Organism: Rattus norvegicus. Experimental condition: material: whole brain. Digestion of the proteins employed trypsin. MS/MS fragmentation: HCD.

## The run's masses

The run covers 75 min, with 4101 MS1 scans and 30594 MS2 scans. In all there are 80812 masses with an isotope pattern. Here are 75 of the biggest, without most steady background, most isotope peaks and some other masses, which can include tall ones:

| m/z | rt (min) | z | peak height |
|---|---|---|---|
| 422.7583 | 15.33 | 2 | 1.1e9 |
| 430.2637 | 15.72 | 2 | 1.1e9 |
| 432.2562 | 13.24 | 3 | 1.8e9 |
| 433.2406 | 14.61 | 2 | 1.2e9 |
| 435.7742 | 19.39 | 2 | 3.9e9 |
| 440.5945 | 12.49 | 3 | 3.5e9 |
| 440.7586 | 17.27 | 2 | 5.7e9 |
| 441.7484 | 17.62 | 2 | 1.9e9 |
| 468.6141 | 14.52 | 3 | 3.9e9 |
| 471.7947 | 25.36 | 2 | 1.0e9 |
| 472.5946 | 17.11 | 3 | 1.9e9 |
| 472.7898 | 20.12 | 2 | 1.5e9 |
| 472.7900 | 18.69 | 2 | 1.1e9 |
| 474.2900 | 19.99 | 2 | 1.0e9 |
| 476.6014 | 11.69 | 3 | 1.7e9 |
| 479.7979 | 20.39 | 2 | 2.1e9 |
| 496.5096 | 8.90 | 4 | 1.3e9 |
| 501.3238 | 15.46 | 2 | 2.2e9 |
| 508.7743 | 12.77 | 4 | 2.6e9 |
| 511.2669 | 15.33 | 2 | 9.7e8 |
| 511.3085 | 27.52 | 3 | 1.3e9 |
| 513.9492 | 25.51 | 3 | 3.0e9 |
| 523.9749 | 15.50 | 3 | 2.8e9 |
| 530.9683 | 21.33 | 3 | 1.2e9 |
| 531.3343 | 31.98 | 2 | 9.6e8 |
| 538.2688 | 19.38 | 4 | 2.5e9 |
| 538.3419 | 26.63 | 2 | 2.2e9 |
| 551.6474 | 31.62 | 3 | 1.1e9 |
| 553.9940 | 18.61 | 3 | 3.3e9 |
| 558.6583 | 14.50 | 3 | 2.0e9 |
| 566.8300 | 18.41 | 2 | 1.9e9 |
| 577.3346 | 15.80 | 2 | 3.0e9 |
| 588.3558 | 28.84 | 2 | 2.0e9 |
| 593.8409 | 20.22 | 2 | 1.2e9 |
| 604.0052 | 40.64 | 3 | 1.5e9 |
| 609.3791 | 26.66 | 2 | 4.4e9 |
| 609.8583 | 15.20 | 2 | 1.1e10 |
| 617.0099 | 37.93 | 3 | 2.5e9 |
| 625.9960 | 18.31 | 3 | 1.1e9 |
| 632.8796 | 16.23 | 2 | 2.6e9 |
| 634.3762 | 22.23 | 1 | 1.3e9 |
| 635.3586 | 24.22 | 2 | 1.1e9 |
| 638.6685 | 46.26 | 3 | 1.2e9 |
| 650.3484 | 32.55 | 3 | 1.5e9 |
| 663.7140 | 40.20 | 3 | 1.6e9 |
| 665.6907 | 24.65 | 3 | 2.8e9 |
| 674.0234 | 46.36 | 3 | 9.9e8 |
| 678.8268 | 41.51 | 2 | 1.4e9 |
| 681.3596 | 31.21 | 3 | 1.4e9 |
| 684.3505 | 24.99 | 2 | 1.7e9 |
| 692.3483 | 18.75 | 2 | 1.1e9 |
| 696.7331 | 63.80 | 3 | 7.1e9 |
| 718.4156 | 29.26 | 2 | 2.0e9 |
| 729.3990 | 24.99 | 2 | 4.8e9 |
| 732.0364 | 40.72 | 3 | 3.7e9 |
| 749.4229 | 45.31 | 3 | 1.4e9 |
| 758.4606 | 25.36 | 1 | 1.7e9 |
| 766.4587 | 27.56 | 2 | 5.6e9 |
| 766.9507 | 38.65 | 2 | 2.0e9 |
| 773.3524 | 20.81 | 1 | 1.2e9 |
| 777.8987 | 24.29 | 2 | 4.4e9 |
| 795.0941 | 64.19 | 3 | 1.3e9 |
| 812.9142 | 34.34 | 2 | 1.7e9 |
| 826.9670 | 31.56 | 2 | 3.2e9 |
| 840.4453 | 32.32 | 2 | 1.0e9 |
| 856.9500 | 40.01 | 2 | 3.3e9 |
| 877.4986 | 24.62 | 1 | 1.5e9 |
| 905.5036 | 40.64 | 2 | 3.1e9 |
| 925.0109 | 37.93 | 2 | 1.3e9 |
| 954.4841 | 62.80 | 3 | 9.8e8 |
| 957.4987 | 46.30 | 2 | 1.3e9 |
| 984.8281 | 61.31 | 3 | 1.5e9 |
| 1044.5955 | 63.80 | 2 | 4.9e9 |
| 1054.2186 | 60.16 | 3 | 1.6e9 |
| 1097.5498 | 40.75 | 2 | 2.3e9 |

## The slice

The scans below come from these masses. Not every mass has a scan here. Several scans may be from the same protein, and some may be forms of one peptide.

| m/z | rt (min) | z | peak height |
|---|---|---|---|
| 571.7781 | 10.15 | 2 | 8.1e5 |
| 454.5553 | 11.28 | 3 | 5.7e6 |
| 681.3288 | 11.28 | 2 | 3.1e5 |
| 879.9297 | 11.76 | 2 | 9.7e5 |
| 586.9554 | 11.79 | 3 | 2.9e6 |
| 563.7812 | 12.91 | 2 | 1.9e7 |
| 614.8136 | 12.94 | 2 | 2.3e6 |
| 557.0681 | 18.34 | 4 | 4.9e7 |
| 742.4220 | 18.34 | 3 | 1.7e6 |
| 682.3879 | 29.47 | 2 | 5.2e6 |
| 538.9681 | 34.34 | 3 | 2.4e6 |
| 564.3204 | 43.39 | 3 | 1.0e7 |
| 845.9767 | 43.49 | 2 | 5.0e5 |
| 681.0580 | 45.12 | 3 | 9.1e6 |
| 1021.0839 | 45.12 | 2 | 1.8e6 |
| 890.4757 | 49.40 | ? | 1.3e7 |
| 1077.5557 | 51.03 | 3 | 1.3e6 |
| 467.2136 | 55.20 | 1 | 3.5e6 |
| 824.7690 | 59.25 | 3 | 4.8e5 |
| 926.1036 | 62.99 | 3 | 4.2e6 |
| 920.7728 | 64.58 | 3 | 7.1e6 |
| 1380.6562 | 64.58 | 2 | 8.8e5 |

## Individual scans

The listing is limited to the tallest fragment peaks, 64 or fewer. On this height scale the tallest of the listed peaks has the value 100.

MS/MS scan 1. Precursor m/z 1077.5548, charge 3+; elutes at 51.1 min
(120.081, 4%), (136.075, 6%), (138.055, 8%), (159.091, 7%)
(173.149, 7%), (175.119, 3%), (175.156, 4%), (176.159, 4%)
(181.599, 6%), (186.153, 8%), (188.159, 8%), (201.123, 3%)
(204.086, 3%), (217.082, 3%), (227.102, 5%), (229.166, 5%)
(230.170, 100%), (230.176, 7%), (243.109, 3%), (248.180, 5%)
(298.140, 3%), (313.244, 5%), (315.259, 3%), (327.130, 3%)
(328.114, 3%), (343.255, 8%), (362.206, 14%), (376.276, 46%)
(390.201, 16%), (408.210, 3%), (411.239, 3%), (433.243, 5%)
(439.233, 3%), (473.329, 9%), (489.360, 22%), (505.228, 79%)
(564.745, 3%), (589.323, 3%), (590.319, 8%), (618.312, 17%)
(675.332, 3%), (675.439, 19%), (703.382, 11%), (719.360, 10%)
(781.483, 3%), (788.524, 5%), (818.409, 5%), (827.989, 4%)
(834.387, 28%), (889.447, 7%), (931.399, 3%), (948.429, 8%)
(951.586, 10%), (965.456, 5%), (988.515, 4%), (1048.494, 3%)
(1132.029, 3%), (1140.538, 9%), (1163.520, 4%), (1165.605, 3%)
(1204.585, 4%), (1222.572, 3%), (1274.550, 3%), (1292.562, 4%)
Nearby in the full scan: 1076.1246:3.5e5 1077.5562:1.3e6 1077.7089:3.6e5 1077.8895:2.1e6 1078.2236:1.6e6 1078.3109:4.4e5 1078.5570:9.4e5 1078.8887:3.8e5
Best match: [+229.1629]-C[+57.0215]DITDNQSEVADK[+229.1629]TEDYLWLK[+229.1629]
Reliability: almost certain, 99%
Assigned peaks:
136.08	imm Y
159.09	imm W
217.08	internal TD
230.17	intact tag
243.11	internal NQ
362.21	a1+
376.28	y1+
390.20	b1+
489.36	y2+
505.23	b2+
589.32	y7-H2O++
590.32	a3+
618.31	b3+
675.44	y3+
703.38	internal DK[+229.1629]TE
719.36	b4+
788.52	y4+
834.39	b5+
931.40	b6-NH3+
948.43	b6+
951.59	y5+
1132.03	b16-NH3++
1140.54	b16++
1163.52	b8+
1274.55	b9-H2O+
1292.56	b9+

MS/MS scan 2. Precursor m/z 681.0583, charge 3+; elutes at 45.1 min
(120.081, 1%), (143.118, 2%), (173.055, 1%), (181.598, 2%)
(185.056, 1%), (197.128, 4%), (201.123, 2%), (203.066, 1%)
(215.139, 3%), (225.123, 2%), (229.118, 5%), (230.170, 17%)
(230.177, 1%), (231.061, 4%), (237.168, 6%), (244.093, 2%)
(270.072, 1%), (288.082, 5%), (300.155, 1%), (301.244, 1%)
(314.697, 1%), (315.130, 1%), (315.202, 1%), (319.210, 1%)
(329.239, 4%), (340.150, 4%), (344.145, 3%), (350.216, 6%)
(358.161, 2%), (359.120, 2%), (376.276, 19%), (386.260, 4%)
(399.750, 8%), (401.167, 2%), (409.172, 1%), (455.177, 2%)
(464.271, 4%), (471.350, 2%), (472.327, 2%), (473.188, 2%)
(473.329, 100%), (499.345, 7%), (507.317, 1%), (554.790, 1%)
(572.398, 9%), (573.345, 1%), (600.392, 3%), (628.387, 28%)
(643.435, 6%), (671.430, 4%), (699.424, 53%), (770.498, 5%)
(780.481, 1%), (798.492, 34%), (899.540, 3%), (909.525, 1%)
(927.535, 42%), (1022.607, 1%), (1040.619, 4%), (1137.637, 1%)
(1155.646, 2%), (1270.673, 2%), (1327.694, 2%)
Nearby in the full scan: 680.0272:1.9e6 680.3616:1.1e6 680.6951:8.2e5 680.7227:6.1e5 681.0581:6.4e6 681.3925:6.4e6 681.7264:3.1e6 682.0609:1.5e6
Best match: [+229.1629]-VGLEAVELDDGAAVPK[+229.1629]
Reliability: almost certain, 99%
Assigned peaks:
173.06	internal DG
197.13	internal VP
201.12	internal VE-CO
203.07	internal DD-CO
229.12	internal VE
230.17	intact tag
231.06	internal DD
237.17	y2++
244.09	internal DGA
288.08	internal DDG
300.16	internal GLE
301.24	a1+
315.13	internal DGAA
329.24	b1+
340.15	internal ELD-H2O
344.15	internal LDD
358.16	internal ELD
359.12	internal DDGA
376.28	y1+
386.26	b2+
401.17	internal LDDG
471.35	a3+
473.19	internal ELDD
473.33	y2+
499.35	b3+
572.40	y3+
600.39	a4+
628.39	b4+
643.44	y4+
671.43	a5+
699.42	b5+
770.50	a6+
780.48	b6-H2O+
798.49	b6+
899.54	a7+
909.53	b7-H2O+
927.54	b7+
1022.61	b8-H2O+
1040.62	b8+
1137.64	b9-H2O+
1155.65	b9+
1270.67	b10+
1327.69	b11+

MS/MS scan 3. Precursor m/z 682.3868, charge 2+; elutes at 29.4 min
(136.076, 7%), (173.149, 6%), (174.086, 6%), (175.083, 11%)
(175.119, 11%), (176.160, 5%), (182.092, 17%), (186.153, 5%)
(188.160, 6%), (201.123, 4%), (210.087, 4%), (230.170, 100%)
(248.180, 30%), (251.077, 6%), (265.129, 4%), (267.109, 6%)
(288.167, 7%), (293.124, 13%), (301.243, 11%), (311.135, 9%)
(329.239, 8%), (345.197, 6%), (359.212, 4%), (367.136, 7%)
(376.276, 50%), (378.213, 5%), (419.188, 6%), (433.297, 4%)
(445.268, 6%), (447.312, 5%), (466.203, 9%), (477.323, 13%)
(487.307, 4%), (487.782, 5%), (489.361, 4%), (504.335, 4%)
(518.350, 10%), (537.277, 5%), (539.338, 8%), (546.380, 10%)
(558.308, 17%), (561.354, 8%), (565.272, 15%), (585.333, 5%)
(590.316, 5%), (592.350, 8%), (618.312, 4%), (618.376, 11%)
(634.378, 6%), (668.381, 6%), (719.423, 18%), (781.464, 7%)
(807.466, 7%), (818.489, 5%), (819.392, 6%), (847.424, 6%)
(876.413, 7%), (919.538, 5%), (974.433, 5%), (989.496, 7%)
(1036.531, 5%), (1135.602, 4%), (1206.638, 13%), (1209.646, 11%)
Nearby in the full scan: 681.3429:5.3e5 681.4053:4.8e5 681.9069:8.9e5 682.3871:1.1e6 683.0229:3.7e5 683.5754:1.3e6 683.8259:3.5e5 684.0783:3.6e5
Best match: [+229.1629]-VNDMEGIK[+229.1629]
Reliability: almost certain, 98%
Assigned peaks:
230.17	intact tag
301.24	a1+
329.24	b1+
376.28	y1+
489.36	y2+
546.38	y3+
558.31	b3+

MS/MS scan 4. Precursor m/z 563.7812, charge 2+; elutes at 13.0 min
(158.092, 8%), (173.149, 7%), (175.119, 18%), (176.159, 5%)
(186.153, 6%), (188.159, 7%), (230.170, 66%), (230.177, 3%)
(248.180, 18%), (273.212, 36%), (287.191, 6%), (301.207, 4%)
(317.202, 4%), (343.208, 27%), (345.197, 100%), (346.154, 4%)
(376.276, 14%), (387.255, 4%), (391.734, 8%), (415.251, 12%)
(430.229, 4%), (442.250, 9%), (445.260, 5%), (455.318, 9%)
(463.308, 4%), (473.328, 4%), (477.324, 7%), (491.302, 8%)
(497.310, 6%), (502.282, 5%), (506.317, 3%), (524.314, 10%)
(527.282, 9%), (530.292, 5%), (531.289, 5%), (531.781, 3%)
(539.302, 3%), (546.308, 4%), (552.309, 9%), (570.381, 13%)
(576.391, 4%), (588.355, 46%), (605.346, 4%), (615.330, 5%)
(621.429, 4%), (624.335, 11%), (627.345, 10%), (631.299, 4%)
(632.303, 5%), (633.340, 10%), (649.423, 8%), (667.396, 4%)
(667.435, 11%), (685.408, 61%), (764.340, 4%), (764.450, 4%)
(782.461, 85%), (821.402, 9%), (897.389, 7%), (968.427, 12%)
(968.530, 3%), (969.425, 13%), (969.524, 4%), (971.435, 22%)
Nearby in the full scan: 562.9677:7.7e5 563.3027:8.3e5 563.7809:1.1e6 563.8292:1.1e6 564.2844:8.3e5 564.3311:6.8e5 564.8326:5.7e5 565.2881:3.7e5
Best match: [+229.1629]-SQTSMGMR
Reliability: highly likely, 90%
Assigned peaks:
158.09	y1-NH3+
175.12	y1+
230.17	intact tag
317.20	b1+
346.15	y3-NH3+
445.26	b2+
546.31	b3+
605.35	a4+
615.33	b4-H2O+
633.34	b4+
821.40	b6+

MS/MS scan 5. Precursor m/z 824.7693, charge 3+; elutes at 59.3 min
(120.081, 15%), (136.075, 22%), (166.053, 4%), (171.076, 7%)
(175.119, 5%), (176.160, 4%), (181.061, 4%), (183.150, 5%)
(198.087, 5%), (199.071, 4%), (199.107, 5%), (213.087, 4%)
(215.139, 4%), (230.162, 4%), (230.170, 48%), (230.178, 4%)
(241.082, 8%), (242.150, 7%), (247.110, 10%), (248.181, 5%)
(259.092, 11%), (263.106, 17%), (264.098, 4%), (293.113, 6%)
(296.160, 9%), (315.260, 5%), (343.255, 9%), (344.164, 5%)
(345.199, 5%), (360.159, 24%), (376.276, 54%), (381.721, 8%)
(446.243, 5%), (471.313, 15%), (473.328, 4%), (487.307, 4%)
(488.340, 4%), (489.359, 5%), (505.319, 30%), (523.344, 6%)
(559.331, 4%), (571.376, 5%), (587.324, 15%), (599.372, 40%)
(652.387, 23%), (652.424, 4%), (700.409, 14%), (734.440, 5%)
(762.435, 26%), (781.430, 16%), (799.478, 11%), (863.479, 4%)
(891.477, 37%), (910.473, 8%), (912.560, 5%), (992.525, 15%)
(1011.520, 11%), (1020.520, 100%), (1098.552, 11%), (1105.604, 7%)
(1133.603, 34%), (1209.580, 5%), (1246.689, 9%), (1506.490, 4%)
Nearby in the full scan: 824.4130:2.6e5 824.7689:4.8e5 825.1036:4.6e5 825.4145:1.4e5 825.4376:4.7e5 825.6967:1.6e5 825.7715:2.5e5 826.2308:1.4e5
Best match: [+229.1629]-LQQYEEIIQSTEEFEK[+229.1629]
Reliability: almost certain, 99%
Assigned peaks:
120.08	imm F
136.08	imm Y
230.17	intact tag
241.08	internal EE-H2O
242.15	internal IQ
259.09	internal EE
293.11	internal YE
315.26	a1+
343.26	b1+
376.28	y1+
471.31	b2+
487.31	y2-H2O+
505.32	y2+
571.38	a3+
599.37	b3+
652.39	y3+
734.44	a4+
762.44	b4+
781.43	y4+
863.48	a5+
891.48	b5+
910.47	y5+
992.53	a6+
1011.52	y6+
1020.52	b6+
1098.55	y7+
1105.60	a7+
1133.60	b7+
1209.58	y8-NH3+
1246.69	b8+

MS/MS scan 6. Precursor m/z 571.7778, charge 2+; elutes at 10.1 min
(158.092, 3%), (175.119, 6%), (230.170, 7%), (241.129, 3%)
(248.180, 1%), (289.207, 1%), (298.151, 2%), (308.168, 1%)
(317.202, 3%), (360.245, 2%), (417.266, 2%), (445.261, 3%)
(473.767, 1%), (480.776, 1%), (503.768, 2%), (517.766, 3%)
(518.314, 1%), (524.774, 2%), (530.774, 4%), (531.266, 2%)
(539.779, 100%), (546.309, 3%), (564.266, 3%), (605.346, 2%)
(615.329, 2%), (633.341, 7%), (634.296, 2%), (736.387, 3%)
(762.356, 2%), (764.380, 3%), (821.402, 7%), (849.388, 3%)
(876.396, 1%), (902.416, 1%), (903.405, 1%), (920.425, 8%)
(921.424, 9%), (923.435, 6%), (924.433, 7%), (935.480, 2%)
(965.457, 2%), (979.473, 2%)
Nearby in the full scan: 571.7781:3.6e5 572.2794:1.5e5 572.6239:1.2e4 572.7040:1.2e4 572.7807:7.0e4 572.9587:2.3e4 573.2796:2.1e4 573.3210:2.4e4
Compared with scan 4, this peptide measures about 15.99 Da heavier. Shared peaks include that scan's b1+, b2+, b3+, b4+, b6+ and y1+.
Best match: [+229.1629]-SQTSMGM[+15.9949]R
Reliability: almost certain, 98%
Assigned peaks:
158.09	y1-NH3+
175.12	y1+
230.17	intact tag
289.21	a1+
317.20	b1+
417.27	a2+
445.26	b2+
518.31	a3+
539.78	parent-CH4SO++
546.31	b3+
605.35	a4+
615.33	b4-H2O+
633.34	b4+
634.30	y6-CH4SO+
736.39	a5+
762.36	y7-CH4SO+
764.38	b5+
821.40	b6+

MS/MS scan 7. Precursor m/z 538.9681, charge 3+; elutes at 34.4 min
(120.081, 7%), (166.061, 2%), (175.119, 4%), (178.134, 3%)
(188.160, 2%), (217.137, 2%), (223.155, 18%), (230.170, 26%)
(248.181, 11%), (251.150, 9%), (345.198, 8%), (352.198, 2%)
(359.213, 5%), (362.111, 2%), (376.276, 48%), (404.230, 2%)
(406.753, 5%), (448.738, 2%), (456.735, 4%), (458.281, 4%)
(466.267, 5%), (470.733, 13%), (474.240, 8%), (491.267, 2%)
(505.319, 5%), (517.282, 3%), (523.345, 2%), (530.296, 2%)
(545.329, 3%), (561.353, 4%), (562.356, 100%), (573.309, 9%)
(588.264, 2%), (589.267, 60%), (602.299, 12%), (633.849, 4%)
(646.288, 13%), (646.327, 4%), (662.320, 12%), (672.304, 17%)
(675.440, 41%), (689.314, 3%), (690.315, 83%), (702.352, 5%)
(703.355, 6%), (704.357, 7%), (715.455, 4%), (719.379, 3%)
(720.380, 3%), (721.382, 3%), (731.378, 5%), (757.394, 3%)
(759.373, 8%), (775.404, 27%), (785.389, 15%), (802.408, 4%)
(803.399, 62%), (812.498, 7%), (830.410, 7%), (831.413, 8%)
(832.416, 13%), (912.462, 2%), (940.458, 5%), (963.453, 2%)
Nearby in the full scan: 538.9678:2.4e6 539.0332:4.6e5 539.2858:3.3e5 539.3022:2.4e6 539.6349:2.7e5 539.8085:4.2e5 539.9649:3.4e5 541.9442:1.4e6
Best match: [+229.1629]-DEDTIHIWK[+229.1629]
Reliability: almost certain, 99%
Assigned peaks:
223.16	internal IH-CO
230.17	intact tag
251.15	internal IH
345.20	b1+
352.20	internal TIH
376.28	y1+
406.75	y4++
470.73	b6++
474.24	b2+
545.33	y2-NH3+
562.36	y2+
589.27	b3+
662.32	a4+
672.30	b4-H2O+
675.44	y3+
690.32	b4+
775.40	a5+
785.39	b5-H2O+
803.40	b5+
812.50	y4+
912.46	a6+
940.46	b6+

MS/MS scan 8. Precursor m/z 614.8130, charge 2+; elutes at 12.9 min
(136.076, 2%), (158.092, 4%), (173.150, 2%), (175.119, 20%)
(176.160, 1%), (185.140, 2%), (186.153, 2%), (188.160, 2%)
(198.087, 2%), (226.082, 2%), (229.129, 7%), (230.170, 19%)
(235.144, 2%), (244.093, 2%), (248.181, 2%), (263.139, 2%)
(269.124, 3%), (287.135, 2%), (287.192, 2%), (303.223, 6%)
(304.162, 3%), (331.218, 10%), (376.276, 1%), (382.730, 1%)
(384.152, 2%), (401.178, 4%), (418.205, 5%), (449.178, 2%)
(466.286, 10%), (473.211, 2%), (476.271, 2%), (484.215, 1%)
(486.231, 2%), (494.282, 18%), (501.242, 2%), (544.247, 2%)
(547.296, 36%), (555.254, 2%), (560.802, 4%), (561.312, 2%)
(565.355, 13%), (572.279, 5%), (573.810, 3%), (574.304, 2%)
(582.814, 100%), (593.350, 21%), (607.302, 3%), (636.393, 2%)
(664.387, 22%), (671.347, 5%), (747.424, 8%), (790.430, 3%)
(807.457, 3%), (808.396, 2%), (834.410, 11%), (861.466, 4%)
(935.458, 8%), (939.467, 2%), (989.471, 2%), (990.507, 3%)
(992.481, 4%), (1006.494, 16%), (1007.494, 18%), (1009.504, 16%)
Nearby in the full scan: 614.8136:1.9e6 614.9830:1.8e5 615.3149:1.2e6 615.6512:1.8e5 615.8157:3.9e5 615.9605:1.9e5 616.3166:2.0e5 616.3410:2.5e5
Best match: [+229.1629]-TYVAM[+15.9949]NER
Reliability: almost certain, 99%
Assigned peaks:
136.08	imm Y
158.09	y1-NH3+
175.12	y1+
230.17	intact tag
287.14	y2-NH3+
303.22	a1+
304.16	y2+
331.22	b1+
401.18	y3-NH3+
418.21	y3+
466.29	a2+
476.27	b2-H2O+
494.28	b2+
501.24	y4-CH4SO+
565.36	a3+
572.28	y5-CH4SO+
582.81	parent-CH4SO++
593.35	b3+
636.39	a4+
664.39	b4+
671.35	y6-CH4SO+
747.42	b5-CH4SO+
834.41	y7-CH4SO+
861.47	b6-CH4SO+
990.51	b7-CH4SO+

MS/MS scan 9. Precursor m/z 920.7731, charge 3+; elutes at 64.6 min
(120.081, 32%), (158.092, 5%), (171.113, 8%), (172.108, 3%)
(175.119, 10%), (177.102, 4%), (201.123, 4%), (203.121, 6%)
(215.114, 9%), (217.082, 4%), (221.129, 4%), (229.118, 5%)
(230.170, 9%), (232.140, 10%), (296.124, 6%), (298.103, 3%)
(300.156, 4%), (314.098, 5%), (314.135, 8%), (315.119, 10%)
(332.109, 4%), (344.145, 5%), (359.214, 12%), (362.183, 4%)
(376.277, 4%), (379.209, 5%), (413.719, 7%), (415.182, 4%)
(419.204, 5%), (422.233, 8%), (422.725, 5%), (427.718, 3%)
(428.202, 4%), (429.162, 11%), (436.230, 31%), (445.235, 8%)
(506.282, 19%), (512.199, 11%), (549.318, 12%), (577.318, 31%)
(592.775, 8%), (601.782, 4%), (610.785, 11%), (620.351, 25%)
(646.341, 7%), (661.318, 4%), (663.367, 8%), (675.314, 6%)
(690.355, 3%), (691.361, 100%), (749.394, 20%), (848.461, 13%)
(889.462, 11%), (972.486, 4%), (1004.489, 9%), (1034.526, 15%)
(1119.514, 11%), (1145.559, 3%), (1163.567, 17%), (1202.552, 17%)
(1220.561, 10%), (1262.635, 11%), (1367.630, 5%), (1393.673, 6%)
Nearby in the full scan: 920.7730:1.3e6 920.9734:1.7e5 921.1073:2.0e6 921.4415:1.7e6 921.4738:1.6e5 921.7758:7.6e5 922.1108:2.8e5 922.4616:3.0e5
Best match: [+229.1629]-EFANPTDDTFMVEDAVEAIGFGR
Reliability: almost certain, 99%
Assigned peaks:
120.08	imm F
158.09	y1-NH3+
171.11	internal AV
175.12	y1+
201.12	internal VE-CO
215.11	y2-NH3+
217.08	internal TD
229.12	internal VE
230.17	intact tag
232.14	y2+
296.12	internal PTD-H2O
300.16	internal AVE
314.10	internal TDD-H2O
314.14	internal PTD
332.11	internal TDD
344.15	internal VED
359.21	b1+
362.18	y3-NH3+
379.21	y3+
415.18	internal VEDA
419.20	y4-NH3+
429.16	internal PTDD
436.23	y4+
506.28	b2+
549.32	y5+
577.32	b3+
620.35	y6+
663.37	a4+
691.36	b4+
749.39	y7+
848.46	y8+
889.46	b6+
1004.49	b7+
1034.53	y10+
1119.51	b8+
1145.56	y11-H2O+
1163.57	y11+
1202.55	b9-H2O+
1220.56	b9+
1262.64	y12+
1367.63	b10+
1393.67	y13+

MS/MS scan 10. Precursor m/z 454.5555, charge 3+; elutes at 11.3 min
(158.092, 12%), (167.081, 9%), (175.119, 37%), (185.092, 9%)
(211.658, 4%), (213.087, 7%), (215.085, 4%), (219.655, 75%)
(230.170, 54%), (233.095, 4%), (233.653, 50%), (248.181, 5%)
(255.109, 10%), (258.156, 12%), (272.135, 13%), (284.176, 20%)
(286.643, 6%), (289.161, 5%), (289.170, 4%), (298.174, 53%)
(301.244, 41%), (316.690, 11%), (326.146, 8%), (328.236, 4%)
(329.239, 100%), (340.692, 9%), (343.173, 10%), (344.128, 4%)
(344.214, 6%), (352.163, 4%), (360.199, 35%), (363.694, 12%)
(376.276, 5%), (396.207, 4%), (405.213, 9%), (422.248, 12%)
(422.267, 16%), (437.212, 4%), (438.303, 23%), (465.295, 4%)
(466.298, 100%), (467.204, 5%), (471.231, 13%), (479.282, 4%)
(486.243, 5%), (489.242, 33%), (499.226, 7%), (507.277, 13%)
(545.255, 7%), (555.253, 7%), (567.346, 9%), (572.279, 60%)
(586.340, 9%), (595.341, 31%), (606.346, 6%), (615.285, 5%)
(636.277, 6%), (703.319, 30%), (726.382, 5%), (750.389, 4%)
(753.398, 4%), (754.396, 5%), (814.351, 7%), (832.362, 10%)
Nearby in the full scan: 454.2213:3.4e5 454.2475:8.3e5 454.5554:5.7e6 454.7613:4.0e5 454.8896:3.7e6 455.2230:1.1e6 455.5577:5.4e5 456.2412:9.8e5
Best match: [+229.1629]-VHEMM[+15.9949]EANR
Reliability: almost certain, 99%
Assigned peaks:
158.09	y1-NH3+
175.12	y1+
230.17	intact tag
233.65	b2++
272.14	y2-NH3+
289.16	y2+
289.17	b3-H2O++
298.17	b3++
301.24	a1+
329.24	b1+
343.17	y3-NH3+
360.20	y3+
363.69	b4++
437.21	b5++
438.30	a2+
466.30	b2+
471.23	y4-H2O+
489.24	y4+
567.35	a3+
572.28	y5-CH4SO+
595.34	b3+
636.28	y5+
703.32	y6-CH4SO+
726.38	b4+
832.36	y7-CH4SO+

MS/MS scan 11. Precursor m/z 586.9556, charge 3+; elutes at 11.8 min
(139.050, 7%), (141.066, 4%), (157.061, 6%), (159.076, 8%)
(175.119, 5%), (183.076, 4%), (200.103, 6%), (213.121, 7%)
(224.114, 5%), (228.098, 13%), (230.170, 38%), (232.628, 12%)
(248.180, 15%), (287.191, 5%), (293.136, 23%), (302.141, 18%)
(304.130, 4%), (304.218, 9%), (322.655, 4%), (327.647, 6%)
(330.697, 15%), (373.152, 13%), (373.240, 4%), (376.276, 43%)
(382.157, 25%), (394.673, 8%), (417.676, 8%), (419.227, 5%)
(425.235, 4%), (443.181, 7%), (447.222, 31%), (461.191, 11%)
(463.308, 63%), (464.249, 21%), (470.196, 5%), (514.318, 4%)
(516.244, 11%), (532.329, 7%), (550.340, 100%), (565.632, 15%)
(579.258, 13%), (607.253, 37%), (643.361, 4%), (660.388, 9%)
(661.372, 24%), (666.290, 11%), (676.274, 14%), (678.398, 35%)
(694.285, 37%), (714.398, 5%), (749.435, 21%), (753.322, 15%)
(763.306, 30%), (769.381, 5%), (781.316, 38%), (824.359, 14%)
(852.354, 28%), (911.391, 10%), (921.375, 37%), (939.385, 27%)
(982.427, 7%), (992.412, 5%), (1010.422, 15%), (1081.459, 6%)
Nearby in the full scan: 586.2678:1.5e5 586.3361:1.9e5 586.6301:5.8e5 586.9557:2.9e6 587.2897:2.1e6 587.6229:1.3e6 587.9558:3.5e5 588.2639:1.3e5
Best match: [+229.1629]-GC[+57.0215]C[+57.0215]SSASAAQSSK[+229.1629]
Reliability: almost certain, 99%
Assigned peaks:
141.07	internal SA-H2O
159.08	internal SA
200.10	internal AQ
230.17	intact tag
287.19	b1+
330.70	y4-H2O++
376.28	y1+
419.23	a2+
447.22	b2+
463.31	y2+
532.33	y3-H2O+
550.34	y3+
579.26	a3+
607.25	b3+
660.39	y4-H2O+
661.37	y4-NH3+
666.29	a4+
676.27	b4-H2O+
678.40	y4+
694.29	b4+
749.44	y5+
753.32	a5+
763.31	b5-H2O+
781.32	b5+
824.36	a6+
852.35	b6+
911.39	a7+
921.38	b7-H2O+
939.39	b7+
982.43	a8+
992.41	b8-H2O+
1010.42	b8+
1081.46	b9+

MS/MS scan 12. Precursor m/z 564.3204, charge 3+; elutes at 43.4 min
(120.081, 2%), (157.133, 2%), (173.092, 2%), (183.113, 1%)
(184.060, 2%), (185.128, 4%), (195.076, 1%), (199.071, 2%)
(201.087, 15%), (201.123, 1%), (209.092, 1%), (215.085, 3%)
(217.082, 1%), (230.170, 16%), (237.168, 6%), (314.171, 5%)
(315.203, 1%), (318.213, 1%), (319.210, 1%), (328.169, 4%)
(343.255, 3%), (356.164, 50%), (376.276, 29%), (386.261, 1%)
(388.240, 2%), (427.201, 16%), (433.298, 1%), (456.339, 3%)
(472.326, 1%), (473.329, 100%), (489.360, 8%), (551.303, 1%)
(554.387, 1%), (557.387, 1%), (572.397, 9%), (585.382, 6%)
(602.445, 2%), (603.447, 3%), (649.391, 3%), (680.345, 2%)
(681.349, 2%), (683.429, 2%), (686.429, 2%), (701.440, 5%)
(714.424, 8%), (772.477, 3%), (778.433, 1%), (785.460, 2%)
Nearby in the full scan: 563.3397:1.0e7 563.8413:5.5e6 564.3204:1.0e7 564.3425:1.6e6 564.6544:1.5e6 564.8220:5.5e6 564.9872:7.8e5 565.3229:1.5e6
Best match: [+229.1629]-LLEEAQEC[+57.0215]LK[+229.1629]
Reliability: almost certain, 99%
Assigned peaks:
230.17	intact tag
343.26	b1+
376.28	y1+
456.34	b2+
489.36	y2+
557.39	a3+
585.38	b3+
649.39	y3+
686.43	a4+
714.42	b4+
778.43	y4+
785.46	b5+

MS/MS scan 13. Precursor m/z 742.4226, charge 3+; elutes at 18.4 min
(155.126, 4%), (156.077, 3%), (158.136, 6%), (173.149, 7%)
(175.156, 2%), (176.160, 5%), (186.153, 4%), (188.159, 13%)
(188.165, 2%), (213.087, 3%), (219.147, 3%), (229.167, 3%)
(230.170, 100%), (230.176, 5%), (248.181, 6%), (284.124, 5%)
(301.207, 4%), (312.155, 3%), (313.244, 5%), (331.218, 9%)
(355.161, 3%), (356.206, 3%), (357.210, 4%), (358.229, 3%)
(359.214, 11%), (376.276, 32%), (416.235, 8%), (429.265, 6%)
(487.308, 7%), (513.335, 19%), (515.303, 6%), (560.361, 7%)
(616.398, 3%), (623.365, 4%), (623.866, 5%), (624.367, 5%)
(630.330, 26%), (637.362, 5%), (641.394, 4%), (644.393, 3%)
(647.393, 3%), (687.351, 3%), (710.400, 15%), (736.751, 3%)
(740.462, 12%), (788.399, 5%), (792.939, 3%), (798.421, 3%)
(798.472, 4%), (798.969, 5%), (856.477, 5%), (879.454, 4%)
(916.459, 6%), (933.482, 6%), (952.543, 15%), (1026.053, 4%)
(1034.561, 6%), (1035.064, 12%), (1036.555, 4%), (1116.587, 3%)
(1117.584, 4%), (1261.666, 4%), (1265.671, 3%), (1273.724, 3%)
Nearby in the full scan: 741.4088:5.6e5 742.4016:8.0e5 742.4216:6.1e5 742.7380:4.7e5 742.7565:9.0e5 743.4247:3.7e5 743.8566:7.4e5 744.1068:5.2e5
Best match: [+229.1629]-EGVDGTQK[+229.1629]PDVQHK[+229.1629]
Reliability: almost certain, 99%
Assigned peaks:
230.17	intact tag
312.16	internal PDV
331.22	a1+
359.21	b1+
376.28	y1+
416.24	b2+
487.31	a3+
513.34	y2+
515.30	b3+
624.37	y3-NH3+
630.33	b4+
637.36	b8++
641.39	y3+
644.39	internal GTQK[+229.1629]
687.35	b5+
736.75	parent-NH3+++
740.46	y4+
788.40	b6+
792.94	b11++
798.47	y10++
798.97	y10++ iso1
916.46	b7+
952.54	y6+
1273.72	b8+

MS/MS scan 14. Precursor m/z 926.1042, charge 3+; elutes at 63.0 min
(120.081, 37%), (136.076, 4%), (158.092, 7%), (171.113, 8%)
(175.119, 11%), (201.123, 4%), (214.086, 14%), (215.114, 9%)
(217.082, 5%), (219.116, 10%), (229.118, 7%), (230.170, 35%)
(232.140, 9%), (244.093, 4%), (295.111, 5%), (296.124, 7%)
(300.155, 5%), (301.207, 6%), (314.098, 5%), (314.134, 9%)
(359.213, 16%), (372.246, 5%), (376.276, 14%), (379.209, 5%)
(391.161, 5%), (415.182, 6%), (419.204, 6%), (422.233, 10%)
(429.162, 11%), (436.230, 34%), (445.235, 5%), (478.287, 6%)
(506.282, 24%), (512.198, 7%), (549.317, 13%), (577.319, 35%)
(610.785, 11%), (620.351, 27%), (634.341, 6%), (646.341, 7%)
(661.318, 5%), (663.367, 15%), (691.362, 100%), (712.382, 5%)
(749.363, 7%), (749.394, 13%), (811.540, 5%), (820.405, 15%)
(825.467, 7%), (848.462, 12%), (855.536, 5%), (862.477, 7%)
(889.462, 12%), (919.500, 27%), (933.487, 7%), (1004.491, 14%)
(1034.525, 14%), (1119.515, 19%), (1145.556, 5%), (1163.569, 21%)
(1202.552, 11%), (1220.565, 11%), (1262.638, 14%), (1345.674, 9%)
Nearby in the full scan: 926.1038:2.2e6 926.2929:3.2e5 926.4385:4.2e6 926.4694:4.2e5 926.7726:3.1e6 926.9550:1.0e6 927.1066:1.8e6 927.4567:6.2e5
Against scan 9, this peptide measures about 15.99 Da heavier. The peaks in common include scan 9's y4+, y5+, y6+, y7+, y8+, y10+, y11+ and y12+.
Best match: [+229.1629]-EFANPTDDTFM[+15.9949]VEDAVEAIGFGR
Reliability: almost certain, 99%
Assigned peaks:
120.08	imm F
158.09	y1-NH3+
171.11	internal AV
175.12	y1+
201.12	internal VE-CO
215.11	y2-NH3+
217.08	internal TD
229.12	internal VE
230.17	intact tag
232.14	y2+
295.11	internal FM[+15.9949]
296.12	internal PTD-H2O
300.16	internal AVE
314.13	internal PTD
359.21	b1+
379.21	y3+
415.18	internal VEDA
419.20	y4-NH3+
429.16	internal PTDD
436.23	y4+
478.29	a2+
506.28	b2+
549.32	y5+
577.32	b3+
620.35	y6+
663.37	a4+
691.36	b4+
749.39	y7+
848.46	y8+
889.46	b6+
919.50	y9+
1004.49	b7+
1034.53	y10+
1119.52	b8+
1145.56	y11-H2O+
1163.57	y11+
1202.55	b9-H2O+
1220.57	b9+
1262.64	y12+
1345.67	y13-CH4SO+

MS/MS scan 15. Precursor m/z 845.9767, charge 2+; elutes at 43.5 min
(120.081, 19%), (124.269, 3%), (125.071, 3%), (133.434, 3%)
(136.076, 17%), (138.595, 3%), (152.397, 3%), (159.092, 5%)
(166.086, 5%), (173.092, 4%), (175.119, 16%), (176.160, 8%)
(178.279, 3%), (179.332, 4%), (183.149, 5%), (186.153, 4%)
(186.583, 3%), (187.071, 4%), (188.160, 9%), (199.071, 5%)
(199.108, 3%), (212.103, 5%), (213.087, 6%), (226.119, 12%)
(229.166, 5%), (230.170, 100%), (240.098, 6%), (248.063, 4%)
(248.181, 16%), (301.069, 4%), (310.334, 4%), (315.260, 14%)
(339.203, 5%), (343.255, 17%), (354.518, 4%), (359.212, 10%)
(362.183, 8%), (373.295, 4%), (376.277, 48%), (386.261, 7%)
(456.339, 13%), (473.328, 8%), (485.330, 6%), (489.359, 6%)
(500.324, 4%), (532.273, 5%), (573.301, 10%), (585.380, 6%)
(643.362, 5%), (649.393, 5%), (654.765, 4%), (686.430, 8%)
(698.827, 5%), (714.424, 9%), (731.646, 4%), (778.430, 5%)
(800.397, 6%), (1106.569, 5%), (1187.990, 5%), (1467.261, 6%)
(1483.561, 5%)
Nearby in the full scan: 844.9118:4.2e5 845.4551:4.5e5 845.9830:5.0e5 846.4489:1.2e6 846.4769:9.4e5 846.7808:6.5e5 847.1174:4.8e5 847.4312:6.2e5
Same neutral mass as scan 12, at another charge and at about the same time. The peaks in common include that scan's b1+, b2+, b3+, b4+, y1+, y2+, y3+ and y4+.
Best match: [+229.1629]-LLEEAQEC[+57.0215]LK[+229.1629]
Reliability: almost certain, 99%
Assigned peaks:
230.17	intact tag
315.26	a1+
343.26	b1+
376.28	y1+
456.34	b2+
489.36	y2+
585.38	b3+
649.39	y3+
686.43	a4+
714.42	b4+
778.43	y4+
1106.57	y7+

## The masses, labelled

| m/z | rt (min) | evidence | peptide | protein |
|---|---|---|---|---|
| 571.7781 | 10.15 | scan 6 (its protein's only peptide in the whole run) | [+229.1629]-SQTSMGM[+15.9949]R | Micu1 (rests on one peptide) |
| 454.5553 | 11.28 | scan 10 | [+229.1629]-VHEMM[+15.9949]EANR | Plxnb2 |
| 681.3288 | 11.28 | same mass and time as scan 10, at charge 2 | [+229.1629]-VHEMM[+15.9949]EANR | Plxnb2 |
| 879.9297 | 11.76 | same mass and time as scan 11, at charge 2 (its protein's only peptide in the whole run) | [+229.1629]-GC[+57.0215]C[+57.0215]SSASAAQSSK[+229.1629] | Slc44a1 (rests on one peptide) |
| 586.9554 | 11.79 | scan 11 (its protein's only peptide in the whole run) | [+229.1629]-GC[+57.0215]C[+57.0215]SSASAAQSSK[+229.1629] | Slc44a1 (rests on one peptide) |
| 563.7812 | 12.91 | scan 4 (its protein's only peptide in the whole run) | [+229.1629]-SQTSMGMR | Micu1 (rests on one peptide) |
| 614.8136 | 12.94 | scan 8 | [+229.1629]-TYVAM[+15.9949]NER | UPF0449 protein C19orf25 homolog (Q6AY72) |
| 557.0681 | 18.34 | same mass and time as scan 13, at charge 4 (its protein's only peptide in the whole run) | [+229.1629]-EGVDGTQK[+229.1629]PDVQHK[+229.1629] | A1bg (rests on one peptide) |
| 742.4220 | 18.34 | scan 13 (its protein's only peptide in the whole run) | [+229.1629]-EGVDGTQK[+229.1629]PDVQHK[+229.1629] | A1bg (rests on one peptide) |
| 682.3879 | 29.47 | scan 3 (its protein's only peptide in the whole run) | [+229.1629]-VNDMEGIK[+229.1629] | Adck5 (rests on one peptide) |
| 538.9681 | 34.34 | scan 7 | [+229.1629]-DEDTIHIWK[+229.1629] | Plxnb2 |
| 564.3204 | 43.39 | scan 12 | [+229.1629]-LLEEAQEC[+57.0215]LK[+229.1629] | Zw10 |
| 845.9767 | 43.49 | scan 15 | [+229.1629]-LLEEAQEC[+57.0215]LK[+229.1629] | Zw10 |
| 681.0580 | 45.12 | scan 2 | [+229.1629]-VGLEAVELDDGAAVPK[+229.1629] | Svop |
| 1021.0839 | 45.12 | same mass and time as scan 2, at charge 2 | [+229.1629]-VGLEAVELDDGAAVPK[+229.1629] | Svop |
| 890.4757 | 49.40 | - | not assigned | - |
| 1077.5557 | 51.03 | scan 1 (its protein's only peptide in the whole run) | [+229.1629]-C[+57.0215]DITDNQSEVADK[+229.1629]TEDYLWLK[+229.1629] | Nup93 (rests on one peptide) |
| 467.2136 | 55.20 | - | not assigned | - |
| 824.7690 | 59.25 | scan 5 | [+229.1629]-LQQYEEIIQSTEEFEK[+229.1629] | Zw10 |
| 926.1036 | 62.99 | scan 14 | [+229.1629]-EFANPTDDTFM[+15.9949]VEDAVEAIGFGR | Svop |
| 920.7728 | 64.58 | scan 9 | [+229.1629]-EFANPTDDTFMVEDAVEAIGFGR | Svop |
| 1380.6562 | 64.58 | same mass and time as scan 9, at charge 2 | [+229.1629]-EFANPTDDTFMVEDAVEAIGFGR | Svop |

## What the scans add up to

- Scans 2, 9 and 14: 2 peptides of Synaptic vesicle 2-related protein (Svop, Q9Z2I7). These scans cover residues 43-81 of its 548 residues.
- Scans 5, 12 and 15: 2 peptides of Centromere/kinetochore protein zw10 homolog (Zw10, Q4V8C2). These scans cover residues 137-146 and 357-372 of its 777 residues.
- Scans 7 and 10: 2 peptides of Plexin-B2 (Plxnb2, A6K7K6). These scans cover residues 320-328 and 1675-1683 of its 1841 residues.